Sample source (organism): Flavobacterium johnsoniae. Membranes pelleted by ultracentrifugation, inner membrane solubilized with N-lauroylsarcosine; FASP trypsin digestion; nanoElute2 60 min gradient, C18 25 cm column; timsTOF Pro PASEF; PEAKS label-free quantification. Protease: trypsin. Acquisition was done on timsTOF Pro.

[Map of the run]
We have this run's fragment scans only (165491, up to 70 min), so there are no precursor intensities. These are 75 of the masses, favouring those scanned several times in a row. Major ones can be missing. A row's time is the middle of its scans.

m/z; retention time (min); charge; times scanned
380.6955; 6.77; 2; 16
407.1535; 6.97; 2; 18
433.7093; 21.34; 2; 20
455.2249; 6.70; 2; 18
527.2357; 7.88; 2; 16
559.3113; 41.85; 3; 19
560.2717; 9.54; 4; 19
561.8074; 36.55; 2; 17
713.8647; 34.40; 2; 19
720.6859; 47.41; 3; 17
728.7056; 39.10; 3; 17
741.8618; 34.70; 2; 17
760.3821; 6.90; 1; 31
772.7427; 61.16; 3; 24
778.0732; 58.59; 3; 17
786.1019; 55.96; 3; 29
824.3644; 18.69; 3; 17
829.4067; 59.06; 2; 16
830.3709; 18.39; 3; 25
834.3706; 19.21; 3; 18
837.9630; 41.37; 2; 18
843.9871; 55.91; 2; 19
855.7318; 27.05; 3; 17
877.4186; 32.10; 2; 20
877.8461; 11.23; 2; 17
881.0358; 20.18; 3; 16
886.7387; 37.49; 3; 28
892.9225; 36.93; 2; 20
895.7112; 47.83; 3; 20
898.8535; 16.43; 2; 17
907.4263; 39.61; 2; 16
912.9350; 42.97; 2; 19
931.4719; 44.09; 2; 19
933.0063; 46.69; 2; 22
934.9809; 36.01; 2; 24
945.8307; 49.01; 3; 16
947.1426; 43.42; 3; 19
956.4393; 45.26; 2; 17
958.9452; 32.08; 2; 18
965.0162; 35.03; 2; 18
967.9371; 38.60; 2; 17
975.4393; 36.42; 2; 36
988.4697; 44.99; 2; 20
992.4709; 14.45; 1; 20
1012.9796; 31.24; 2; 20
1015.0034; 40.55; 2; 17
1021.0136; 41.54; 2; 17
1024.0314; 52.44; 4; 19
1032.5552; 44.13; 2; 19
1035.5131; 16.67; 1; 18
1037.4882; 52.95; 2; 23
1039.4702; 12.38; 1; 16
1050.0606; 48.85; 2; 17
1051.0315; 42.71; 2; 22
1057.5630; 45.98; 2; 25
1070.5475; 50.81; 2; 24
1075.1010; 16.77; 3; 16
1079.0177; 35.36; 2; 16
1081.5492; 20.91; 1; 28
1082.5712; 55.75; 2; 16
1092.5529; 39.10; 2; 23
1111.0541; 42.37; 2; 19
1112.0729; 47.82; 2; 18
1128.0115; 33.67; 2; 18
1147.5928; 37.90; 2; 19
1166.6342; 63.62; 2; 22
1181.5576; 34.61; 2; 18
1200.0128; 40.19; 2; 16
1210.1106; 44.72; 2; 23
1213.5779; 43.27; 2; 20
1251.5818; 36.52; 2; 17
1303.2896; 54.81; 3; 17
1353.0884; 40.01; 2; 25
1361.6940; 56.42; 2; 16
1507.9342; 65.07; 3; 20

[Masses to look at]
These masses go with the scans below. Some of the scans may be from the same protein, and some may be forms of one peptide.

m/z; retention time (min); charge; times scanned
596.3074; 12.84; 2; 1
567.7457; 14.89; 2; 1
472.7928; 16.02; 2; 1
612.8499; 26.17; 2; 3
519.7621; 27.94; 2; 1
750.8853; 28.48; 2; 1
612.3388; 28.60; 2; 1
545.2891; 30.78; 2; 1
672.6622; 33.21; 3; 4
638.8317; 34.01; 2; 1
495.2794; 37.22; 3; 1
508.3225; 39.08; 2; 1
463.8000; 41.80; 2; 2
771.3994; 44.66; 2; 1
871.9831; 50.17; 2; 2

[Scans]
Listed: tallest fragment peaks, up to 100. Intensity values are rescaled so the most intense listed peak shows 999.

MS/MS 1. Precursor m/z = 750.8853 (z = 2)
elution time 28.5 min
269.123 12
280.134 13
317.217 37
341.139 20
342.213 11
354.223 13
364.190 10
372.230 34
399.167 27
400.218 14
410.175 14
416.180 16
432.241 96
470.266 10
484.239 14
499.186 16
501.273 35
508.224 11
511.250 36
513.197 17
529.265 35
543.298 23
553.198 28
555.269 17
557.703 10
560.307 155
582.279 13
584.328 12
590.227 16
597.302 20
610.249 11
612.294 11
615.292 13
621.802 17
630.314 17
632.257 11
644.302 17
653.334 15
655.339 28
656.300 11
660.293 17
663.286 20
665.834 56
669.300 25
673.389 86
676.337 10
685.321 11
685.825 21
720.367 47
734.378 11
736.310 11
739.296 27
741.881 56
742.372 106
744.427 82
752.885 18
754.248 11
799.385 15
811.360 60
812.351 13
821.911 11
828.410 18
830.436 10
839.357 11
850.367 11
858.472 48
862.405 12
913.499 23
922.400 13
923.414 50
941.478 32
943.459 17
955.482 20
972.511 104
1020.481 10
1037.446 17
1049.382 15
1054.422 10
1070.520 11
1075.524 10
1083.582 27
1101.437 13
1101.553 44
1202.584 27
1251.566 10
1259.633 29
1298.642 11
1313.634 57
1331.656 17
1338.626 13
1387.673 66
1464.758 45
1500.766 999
Peptide: LGAGTENNAIQDLGK (0.99)
Source protein: DUF4836 family protein (SAMN05444388_108131, A0A1M5RH16)
Fragment ions: 317.217 (y3), 432.241 (y4), 560.307 (y5), 673.389 (y6), 744.427 (y7), 858.472 (y8), 972.511 (y9), 1101.553 (y10), 1202.584 (y11), 1259.633 (y12), 630.314 (y12(2+)), 665.834 (y13(2+)), 1387.673 (y14), 400.218 (b5), 529.265 (b6), 941.478 (b10), 955.482 (y9-17), 621.802 (y12-17(2+)), 1313.634 (y13-17), 685.825 (y14-17(2+)), 511.250 (b6-18), 811.360 (b9-17), 741.881 (prec-18(2+)), 742.372 (prec-17(2+)), 1500.766 (prec)

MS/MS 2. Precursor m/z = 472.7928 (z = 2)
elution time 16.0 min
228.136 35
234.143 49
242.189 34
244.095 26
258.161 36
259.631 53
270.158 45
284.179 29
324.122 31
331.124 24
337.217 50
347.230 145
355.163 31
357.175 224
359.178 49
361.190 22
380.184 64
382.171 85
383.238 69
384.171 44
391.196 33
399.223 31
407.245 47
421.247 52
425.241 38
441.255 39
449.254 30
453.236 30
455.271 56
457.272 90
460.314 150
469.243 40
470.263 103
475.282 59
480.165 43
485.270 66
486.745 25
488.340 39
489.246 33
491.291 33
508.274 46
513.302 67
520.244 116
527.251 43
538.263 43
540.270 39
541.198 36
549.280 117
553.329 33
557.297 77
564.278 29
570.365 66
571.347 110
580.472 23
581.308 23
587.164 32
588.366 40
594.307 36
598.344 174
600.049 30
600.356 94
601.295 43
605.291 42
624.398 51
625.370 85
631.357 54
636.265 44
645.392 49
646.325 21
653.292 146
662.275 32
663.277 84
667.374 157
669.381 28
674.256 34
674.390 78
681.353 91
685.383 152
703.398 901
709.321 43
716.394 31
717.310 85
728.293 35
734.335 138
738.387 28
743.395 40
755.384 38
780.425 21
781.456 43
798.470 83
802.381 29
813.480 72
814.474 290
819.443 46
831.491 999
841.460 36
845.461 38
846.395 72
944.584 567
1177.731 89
Peptide: IKDQILSK (0.99)
Source protein: Aspartate kinase (Fjoh_1494, A5FJU6)
Fragment ions: 234.143 (y2), 347.230 (y3), 460.314 (y4), 588.366 (y5), 703.398 (y6), 831.491 (y7), 242.189 (b2), 485.270 (b4), 598.344 (b5), 798.470 (b7), 570.365 (y5-18), 571.347 (y5-17), 685.383 (y6-18), 813.480 (y7-18), 814.474 (y7-17), 407.245 (y7-18(2+)), 781.456 (b7-17), 457.272 (a4), 357.175 (int. DQI), 470.263 (int. DQIL)

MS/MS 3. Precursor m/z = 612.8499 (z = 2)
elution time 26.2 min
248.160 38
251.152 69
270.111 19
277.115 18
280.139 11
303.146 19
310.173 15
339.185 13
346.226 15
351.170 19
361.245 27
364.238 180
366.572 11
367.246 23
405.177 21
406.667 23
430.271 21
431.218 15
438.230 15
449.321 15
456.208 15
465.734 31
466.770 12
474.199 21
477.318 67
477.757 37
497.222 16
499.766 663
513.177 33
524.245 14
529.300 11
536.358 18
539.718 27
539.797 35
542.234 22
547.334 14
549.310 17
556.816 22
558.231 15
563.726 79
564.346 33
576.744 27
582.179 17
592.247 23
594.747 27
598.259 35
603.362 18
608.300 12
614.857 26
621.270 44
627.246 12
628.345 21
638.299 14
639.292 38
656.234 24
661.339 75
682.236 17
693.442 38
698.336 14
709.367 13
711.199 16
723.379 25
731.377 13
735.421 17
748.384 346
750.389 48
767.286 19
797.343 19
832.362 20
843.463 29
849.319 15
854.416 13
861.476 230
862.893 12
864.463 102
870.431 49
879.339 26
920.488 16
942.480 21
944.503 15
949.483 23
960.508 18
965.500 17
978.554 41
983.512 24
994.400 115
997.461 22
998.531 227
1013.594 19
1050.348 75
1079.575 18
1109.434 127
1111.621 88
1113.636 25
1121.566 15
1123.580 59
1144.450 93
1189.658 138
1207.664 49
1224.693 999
Peptide: LLHLSGENITK (0.99)
Source protein: Aspartate kinase (Fjoh_1494, A5FJU6)
Fragment ions: 248.160 (y2), 361.245 (y3), 661.339 (y6), 748.384 (y7), 861.476 (y8), 998.531 (y9), 499.766 (y9(2+)), 1111.621 (y10), 364.238 (b3), 477.318 (b4), 564.346 (b5), 864.463 (b8), 539.797 (b10(2+)), 843.463 (y8-18), 346.226 (b3-18), 603.362 (b6-18), 960.508 (b9-17), 449.321 (a4), 536.358 (a5), 1224.693 (prec)

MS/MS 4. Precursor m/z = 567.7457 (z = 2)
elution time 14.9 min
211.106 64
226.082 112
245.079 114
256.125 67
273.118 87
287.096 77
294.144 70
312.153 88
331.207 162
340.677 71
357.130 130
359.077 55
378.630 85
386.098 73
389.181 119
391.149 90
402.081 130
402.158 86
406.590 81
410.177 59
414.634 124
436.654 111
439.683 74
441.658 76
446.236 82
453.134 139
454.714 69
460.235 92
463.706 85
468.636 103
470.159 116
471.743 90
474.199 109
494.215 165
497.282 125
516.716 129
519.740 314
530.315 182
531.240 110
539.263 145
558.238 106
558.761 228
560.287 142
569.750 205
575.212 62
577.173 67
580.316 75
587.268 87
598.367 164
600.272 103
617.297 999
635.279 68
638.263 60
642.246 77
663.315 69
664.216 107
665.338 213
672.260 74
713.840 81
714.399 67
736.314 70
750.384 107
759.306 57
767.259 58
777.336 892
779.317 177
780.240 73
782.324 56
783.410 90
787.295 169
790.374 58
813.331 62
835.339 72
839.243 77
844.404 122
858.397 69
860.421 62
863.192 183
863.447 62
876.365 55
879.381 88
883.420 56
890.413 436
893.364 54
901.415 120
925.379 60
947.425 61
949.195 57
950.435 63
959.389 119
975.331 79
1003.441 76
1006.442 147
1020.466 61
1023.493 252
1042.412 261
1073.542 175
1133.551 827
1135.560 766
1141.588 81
Peptide: EDLC[+57.0215]GNDVGR (0.99)
Source protein: Aspartate kinase (Fjoh_1494, A5FJU6)
Fragment ions: 331.207 (y3), 446.236 (y4), 560.287 (y5), 617.297 (y6), 777.336 (y7), 890.413 (y8), 245.079 (b2), 575.212 (b5), 600.272 (y6-17), 759.306 (y7-18), 494.215 (y9-18(2+)), 287.096 (int. GND)

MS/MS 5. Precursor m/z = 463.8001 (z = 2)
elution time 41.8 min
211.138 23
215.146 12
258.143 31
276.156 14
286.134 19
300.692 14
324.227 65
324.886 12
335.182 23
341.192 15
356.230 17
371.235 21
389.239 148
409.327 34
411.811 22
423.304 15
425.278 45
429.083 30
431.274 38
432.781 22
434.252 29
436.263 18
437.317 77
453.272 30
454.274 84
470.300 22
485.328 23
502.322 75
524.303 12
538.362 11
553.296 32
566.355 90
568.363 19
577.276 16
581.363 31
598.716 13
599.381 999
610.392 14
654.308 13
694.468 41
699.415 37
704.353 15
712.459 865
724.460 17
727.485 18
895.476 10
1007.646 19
Peptide: TIIPLLEK (0.99)
Source protein: Aspartate kinase (Fjoh_1494, A5FJU6)
Fragment ions: 276.156 (y2), 389.239 (y3), 502.322 (y4), 599.381 (y5), 712.459 (y6), 425.278 (b4), 538.362 (b5), 258.143 (y2-18), 371.235 (y3-18), 581.363 (y5-18), 324.227 (int. IIP), 453.272 (int. PLLE)

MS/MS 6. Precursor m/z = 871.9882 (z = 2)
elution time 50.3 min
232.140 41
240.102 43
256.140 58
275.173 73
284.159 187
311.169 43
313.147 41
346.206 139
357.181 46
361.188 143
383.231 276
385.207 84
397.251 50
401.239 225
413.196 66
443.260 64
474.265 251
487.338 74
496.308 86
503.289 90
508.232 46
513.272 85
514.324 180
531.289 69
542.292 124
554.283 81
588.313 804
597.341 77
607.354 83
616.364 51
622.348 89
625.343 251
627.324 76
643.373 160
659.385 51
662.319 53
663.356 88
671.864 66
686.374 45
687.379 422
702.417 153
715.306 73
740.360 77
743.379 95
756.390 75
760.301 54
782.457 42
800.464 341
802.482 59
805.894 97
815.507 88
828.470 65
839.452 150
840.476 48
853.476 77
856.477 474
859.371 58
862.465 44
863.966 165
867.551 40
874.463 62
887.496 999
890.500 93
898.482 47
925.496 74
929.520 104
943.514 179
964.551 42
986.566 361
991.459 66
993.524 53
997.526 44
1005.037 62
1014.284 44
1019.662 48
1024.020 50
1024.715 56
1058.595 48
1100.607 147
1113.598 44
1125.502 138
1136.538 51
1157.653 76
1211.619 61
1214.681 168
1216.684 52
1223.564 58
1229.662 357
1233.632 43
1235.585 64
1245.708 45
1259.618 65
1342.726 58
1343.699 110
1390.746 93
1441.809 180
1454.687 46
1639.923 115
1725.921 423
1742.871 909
Peptide: TLSVLENVSLVNLEGR (0.99)
Source protein: Aspartate kinase (Fjoh_1494, A5FJU6)
Fragment ions: 232.140 (y2), 361.188 (y3), 474.265 (y4), 588.313 (y5), 687.379 (y6), 800.464 (y7), 887.496 (y8), 986.566 (y9), 1100.607 (y10), 1229.662 (y11), 1342.726 (y12), 671.864 (y12(2+)), 1441.809 (y13), 401.239 (b4), 514.324 (b5), 643.373 (b6), 856.477 (b8), 943.514 (b9), 782.457 (y7-18), 542.292 (y10-17(2+)), 1211.619 (y11-18), 663.356 (y12-17(2+)), 284.159 (b3-18), 383.231 (b4-18), 496.308 (b5-18), 839.452 (b8-17), 925.496 (b9-18)

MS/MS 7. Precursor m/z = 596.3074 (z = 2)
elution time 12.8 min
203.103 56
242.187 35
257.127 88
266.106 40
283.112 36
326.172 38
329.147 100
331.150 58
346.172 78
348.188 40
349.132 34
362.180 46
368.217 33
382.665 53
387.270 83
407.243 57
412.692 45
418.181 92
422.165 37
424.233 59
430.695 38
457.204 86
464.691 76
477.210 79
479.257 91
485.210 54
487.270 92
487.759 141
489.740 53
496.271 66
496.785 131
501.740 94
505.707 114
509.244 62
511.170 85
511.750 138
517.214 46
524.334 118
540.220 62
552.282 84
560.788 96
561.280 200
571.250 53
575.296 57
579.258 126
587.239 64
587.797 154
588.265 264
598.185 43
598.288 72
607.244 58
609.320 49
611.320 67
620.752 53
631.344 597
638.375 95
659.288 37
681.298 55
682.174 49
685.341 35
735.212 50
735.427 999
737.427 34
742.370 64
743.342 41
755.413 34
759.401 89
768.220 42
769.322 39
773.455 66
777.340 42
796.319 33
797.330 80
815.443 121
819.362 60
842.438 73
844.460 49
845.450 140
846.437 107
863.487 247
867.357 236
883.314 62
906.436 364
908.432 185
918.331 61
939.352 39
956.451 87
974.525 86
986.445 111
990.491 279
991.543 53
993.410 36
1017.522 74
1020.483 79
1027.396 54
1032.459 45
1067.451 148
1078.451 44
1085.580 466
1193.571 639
Peptide: AEQQPNHVLR (0.90)
Source protein: Aspartate kinase (Fjoh_1494, A5FJU6)
Fragment ions: 387.270 (y3), 524.334 (y4), 638.375 (y5), 735.427 (y6), 368.217 (y6(2+)), 863.487 (y7), 991.543 (y8), 496.271 (y8(2+)), 560.788 (y9(2+)), 329.147 (b3), 457.204 (b4), 1017.522 (b9), 974.525 (y8-17), 487.759 (y8-17(2+)), 552.282 (y9-17(2+)), 587.797 (prec-17(2+))

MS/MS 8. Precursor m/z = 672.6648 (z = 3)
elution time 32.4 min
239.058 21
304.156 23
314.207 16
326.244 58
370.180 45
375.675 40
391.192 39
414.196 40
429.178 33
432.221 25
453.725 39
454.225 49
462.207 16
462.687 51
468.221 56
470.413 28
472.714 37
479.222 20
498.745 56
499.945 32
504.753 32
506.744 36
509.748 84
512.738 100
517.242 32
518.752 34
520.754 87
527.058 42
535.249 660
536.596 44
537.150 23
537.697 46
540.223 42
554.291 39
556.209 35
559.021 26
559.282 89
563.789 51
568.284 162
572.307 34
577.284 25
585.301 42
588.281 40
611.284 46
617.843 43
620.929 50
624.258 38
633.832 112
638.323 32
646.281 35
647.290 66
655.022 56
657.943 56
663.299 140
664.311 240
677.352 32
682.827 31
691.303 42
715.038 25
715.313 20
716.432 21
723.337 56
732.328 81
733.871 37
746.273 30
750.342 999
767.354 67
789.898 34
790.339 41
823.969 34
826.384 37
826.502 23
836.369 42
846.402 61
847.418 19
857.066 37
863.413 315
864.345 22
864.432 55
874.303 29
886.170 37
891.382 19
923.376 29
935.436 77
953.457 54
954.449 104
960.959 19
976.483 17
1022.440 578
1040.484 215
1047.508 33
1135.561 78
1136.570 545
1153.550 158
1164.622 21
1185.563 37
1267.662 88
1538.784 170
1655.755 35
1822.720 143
Peptide: VMGDHNISVSIISQGSSER (0.99)
Source protein: Aspartate kinase (Fjoh_1494, A5FJU6)
Fragment ions: 304.156 (y2), 391.192 (y3), 535.249 (y5), 663.299 (y6), 750.342 (y7), 375.675 (y7(2+)), 863.413 (y8), 432.221 (y8(2+)), 540.223 (b5), 767.354 (b7), 953.457 (b9), 1040.484 (b10), 520.754 (b10(2+)), 1153.550 (b11), 577.284 (b11(2+)), 633.832 (b12(2+)), 677.352 (b13(2+)), 1538.784 (b15), 517.242 (y5-18), 646.281 (y6-17), 732.328 (y7-18), 846.402 (y8-17), 836.369 (b8-18), 935.436 (b9-18), 468.221 (b9-18(2+)), 1135.561 (b11-18), 568.284 (b11-18(2+)), 314.207 (int. SII)

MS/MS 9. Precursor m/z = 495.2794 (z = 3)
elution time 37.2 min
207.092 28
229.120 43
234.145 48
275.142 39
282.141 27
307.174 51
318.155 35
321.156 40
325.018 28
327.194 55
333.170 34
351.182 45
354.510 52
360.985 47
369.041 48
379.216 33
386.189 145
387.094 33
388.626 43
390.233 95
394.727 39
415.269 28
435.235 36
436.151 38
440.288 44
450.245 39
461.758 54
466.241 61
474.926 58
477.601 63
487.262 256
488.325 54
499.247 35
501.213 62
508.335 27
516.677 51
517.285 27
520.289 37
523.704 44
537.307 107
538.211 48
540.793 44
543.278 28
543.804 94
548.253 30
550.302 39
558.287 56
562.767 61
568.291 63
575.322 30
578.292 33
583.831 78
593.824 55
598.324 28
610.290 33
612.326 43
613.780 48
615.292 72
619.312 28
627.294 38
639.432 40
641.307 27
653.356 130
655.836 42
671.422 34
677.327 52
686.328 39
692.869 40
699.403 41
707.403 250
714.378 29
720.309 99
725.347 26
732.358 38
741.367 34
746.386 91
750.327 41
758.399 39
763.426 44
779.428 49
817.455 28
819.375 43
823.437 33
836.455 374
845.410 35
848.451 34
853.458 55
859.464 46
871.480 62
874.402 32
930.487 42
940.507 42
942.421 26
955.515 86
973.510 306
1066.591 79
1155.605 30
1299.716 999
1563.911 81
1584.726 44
Peptide: ALNVIHGEIFGVSK (0.99)
Source protein: Aspartate kinase (Fjoh_1494, A5FJU6)
Fragment ions: 234.145 (y2), 390.233 (y4), 537.307 (y5), 779.428 (y7), 836.455 (y8), 973.510 (y9), 487.262 (y9(2+)), 543.804 (y10(2+)), 1299.716 (y12), 955.515 (y9-18), 282.141 (b3-17), 440.288 (int. LNVI)

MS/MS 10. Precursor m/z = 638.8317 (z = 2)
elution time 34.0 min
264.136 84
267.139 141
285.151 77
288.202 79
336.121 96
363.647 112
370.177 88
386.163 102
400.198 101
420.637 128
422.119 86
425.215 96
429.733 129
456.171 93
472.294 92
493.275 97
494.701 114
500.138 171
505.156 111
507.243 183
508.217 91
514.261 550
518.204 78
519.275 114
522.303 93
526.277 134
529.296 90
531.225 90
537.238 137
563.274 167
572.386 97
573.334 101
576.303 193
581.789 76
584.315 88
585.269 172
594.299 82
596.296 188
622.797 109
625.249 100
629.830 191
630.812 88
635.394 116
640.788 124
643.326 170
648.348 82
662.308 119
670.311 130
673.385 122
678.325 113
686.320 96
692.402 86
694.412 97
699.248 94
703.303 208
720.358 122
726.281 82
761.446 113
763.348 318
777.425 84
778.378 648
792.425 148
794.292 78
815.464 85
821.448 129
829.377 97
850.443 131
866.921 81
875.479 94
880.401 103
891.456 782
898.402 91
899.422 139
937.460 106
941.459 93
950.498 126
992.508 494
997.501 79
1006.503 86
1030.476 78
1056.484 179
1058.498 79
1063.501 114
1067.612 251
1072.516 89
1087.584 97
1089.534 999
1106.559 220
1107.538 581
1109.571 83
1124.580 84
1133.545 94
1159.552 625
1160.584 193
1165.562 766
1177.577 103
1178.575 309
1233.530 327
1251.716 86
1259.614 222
Peptide: VANTLTYGFYK (0.99)
Source protein: Aspartate kinase (Fjoh_1494, A5FJU6)
Fragment ions: 514.261 (y4), 778.378 (y6), 891.456 (y7), 992.508 (y8), 1106.559 (y9), 1177.577 (y10), 285.151 (b3), 1089.534 (y9-17), 1159.552 (y10-18), 1160.584 (y10-17), 267.139 (b3-18), 629.830 (prec-18(2+))

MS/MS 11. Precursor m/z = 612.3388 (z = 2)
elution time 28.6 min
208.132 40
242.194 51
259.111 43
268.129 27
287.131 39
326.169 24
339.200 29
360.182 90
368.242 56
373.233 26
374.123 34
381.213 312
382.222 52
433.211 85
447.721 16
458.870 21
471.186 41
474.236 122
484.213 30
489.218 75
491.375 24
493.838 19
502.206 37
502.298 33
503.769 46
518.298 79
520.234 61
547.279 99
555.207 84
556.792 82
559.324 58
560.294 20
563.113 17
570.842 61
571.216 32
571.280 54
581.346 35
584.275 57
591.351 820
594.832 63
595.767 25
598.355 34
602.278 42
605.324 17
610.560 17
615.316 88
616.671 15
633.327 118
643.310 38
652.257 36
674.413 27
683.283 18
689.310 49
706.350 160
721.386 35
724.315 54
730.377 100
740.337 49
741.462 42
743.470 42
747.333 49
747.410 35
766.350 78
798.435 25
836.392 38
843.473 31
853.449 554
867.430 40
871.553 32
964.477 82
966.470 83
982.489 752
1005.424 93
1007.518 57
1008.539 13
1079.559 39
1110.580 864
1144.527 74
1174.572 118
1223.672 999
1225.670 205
Peptide: LKEFDPIYAK (0.99)
Source protein: Aspartate kinase (Fjoh_1494, A5FJU6)
Fragment ions: 381.213 (y3), 591.351 (y5), 853.449 (y7), 982.489 (y8), 1110.580 (y9), 518.298 (b4), 633.327 (b5), 730.377 (b6), 843.473 (b7), 503.769 (b8(2+)), 964.477 (y8-18), 547.279 (y9-17(2+)), 615.316 (b5-18), 1223.672 (prec), 326.169 (int. DPI)

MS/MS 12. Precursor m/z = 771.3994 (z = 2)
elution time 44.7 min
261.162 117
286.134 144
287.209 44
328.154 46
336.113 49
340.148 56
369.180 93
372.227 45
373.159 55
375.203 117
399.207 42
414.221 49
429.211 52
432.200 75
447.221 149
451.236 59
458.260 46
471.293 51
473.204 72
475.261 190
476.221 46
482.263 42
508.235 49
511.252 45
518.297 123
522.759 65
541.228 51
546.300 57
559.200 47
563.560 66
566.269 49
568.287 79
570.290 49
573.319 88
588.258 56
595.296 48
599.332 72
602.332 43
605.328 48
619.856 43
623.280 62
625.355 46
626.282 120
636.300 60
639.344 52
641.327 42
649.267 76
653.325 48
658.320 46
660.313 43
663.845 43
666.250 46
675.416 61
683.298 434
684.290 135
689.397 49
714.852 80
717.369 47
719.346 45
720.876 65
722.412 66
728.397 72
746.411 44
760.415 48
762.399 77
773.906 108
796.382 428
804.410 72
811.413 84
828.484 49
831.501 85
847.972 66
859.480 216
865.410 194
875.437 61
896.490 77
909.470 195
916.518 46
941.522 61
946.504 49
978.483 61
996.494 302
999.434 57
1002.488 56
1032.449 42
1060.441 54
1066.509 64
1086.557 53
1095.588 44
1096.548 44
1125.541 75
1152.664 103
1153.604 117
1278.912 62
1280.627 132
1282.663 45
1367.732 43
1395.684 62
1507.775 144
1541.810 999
Peptide: LFEGVSLIGDYSNK (0.99)
Source protein: Aspartate kinase (Fjoh_1494, A5FJU6)
Fragment ions: 511.252 (y4), 626.282 (y5), 683.298 (y6), 796.382 (y7), 909.470 (y8), 996.494 (y9), 1095.588 (y10), 641.327 (y12(2+)), 714.852 (y13(2+)), 261.162 (b2), 447.221 (b4), 546.300 (b5), 746.411 (b7), 859.480 (b8), 916.518 (b9), 1395.684 (b13), 978.483 (y9-18), 568.287 (y11-17(2+)), 429.211 (b4-18), 728.397 (b7-18), 518.297 (a5), 831.501 (a8), 762.399 (prec-18(2+))

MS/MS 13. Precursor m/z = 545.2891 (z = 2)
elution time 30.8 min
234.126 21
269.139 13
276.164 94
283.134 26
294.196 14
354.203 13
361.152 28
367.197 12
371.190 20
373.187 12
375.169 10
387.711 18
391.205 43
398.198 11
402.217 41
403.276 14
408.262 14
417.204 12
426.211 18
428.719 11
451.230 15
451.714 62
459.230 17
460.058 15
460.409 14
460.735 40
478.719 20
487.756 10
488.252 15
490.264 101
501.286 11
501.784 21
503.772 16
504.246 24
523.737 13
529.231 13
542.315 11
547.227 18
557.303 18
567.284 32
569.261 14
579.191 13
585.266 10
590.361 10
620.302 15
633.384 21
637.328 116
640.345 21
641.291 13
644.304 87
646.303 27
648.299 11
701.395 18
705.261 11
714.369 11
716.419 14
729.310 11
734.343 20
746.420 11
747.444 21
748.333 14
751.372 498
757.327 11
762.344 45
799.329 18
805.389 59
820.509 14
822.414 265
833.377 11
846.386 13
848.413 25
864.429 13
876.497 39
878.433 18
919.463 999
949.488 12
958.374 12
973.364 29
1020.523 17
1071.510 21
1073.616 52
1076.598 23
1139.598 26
Peptide: GIPANFVDTR (0.99)
Source protein: Aspartate kinase (Fjoh_1494, A5FJU6)
Fragment ions: 276.164 (y2), 490.264 (y4), 637.328 (y5), 751.372 (y6), 822.414 (y7), 919.463 (y8), 373.187 (y3-18), 620.302 (y5-17), 734.343 (y6-17), 805.389 (y7-17), 451.230 (y8-18(2+)), 451.714 (y8-17(2+)), 644.304 (int. PANFVD)

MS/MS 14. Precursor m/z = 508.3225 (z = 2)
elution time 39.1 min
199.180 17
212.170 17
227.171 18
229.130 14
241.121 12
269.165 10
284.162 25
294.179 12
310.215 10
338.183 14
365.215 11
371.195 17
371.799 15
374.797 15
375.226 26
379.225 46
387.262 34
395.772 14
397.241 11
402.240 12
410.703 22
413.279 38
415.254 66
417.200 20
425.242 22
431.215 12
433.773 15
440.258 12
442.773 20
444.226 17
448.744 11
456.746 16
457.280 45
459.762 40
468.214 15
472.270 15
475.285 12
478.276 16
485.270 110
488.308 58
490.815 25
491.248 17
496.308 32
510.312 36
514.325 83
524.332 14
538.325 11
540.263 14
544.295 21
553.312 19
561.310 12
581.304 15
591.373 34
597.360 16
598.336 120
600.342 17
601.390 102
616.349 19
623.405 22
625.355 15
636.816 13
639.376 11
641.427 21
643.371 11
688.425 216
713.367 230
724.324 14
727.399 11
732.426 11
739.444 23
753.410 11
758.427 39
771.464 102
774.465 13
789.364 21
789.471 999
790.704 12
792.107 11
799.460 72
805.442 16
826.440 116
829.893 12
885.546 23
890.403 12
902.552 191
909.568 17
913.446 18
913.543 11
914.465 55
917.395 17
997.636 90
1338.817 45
Peptide: LLTSILVEK (0.99)
Source protein: Aspartate kinase (Fjoh_1494, A5FJU6)
Fragment ions: 375.226 (y3), 488.308 (y4), 601.390 (y5), 688.425 (y6), 789.471 (y7), 902.552 (y8), 227.171 (b2), 415.254 (b4), 641.427 (b6), 771.464 (y7-18), 442.773 (y8-18(2+)), 310.215 (b3-18), 397.241 (b4-18), 623.405 (b6-18), 199.180 (a2), 387.262 (a4), 413.279 (int. SILV)

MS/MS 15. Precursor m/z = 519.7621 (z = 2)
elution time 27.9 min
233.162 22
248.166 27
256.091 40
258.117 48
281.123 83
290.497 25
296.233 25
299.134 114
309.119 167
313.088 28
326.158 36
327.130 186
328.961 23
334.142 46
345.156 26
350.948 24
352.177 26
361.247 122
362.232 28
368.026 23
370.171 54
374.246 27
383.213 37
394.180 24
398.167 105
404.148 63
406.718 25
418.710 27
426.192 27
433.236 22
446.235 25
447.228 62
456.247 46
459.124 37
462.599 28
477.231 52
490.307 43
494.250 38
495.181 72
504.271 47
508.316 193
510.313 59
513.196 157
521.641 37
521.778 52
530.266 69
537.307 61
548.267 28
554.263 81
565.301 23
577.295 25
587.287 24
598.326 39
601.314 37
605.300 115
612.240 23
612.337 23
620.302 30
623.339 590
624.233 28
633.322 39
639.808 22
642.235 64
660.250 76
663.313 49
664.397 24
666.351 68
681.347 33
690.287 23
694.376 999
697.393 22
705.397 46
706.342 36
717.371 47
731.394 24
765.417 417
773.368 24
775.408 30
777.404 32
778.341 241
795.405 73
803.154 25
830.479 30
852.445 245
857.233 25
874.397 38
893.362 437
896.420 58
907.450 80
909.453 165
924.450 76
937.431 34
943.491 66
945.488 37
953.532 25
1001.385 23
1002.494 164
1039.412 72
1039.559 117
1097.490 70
Peptide: EGSAADFLTK (0.99)
Source protein: Aspartate kinase (Fjoh_1494, A5FJU6)
Fragment ions: 361.247 (y3), 508.316 (y4), 623.339 (y5), 694.376 (y6), 765.417 (y7), 383.213 (y7(2+)), 852.445 (y8), 909.453 (y9), 490.307 (y4-18), 446.235 (y9-18(2+)), 256.091 (b3-18), 327.130 (b4-18), 398.167 (b5-18), 513.196 (b6-18), 660.250 (b7-18), 874.397 (b9-18), 334.142 (int. ADF), 447.228 (int. ADFL)

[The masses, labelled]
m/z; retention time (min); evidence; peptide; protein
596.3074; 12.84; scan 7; AEQQPNHVLR; Aspartate kinase (A5FJU6)
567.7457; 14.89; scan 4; EDLC[+57.0215]GNDVGR; Aspartate kinase (A5FJU6)
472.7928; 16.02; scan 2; IKDQILSK; Aspartate kinase (A5FJU6)
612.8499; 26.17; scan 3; LLHLSGENITK; Aspartate kinase (A5FJU6)
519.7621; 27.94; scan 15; EGSAADFLTK; Aspartate kinase (A5FJU6)
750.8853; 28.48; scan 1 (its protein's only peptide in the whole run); LGAGTENNAIQDLGK; DUF4836 family protein (A0A1M5RH16) (rests on one peptide)
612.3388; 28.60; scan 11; LKEFDPIYAK; Aspartate kinase (A5FJU6)
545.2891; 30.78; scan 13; GIPANFVDTR; Aspartate kinase (A5FJU6)
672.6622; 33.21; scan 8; VMGDHNISVSIISQGSSER; Aspartate kinase (A5FJU6)
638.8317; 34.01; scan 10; VANTLTYGFYK; Aspartate kinase (A5FJU6)
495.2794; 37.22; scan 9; ALNVIHGEIFGVSK; Aspartate kinase (A5FJU6)
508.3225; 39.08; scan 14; LLTSILVEK; Aspartate kinase (A5FJU6)
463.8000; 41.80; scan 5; TIIPLLEK; Aspartate kinase (A5FJU6)
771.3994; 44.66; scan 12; LFEGVSLIGDYSNK; Aspartate kinase (A5FJU6)
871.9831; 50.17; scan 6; TLSVLENVSLVNLEGR; Aspartate kinase (A5FJU6)

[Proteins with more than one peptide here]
- Scans 2, 3, 4, 5, 6, 7, 8, 9, 10, 11, 12, 13, 14 and 15: 14 peptides of Aspartate kinase (Fjoh_1494, A5FJU6). These scans cover residues 91-112, 120-138, 258-265, 295-310, 325-343, 434-447, 563-573, 604-614, 656-665, 695-714 and 717-726 of its 804 residues.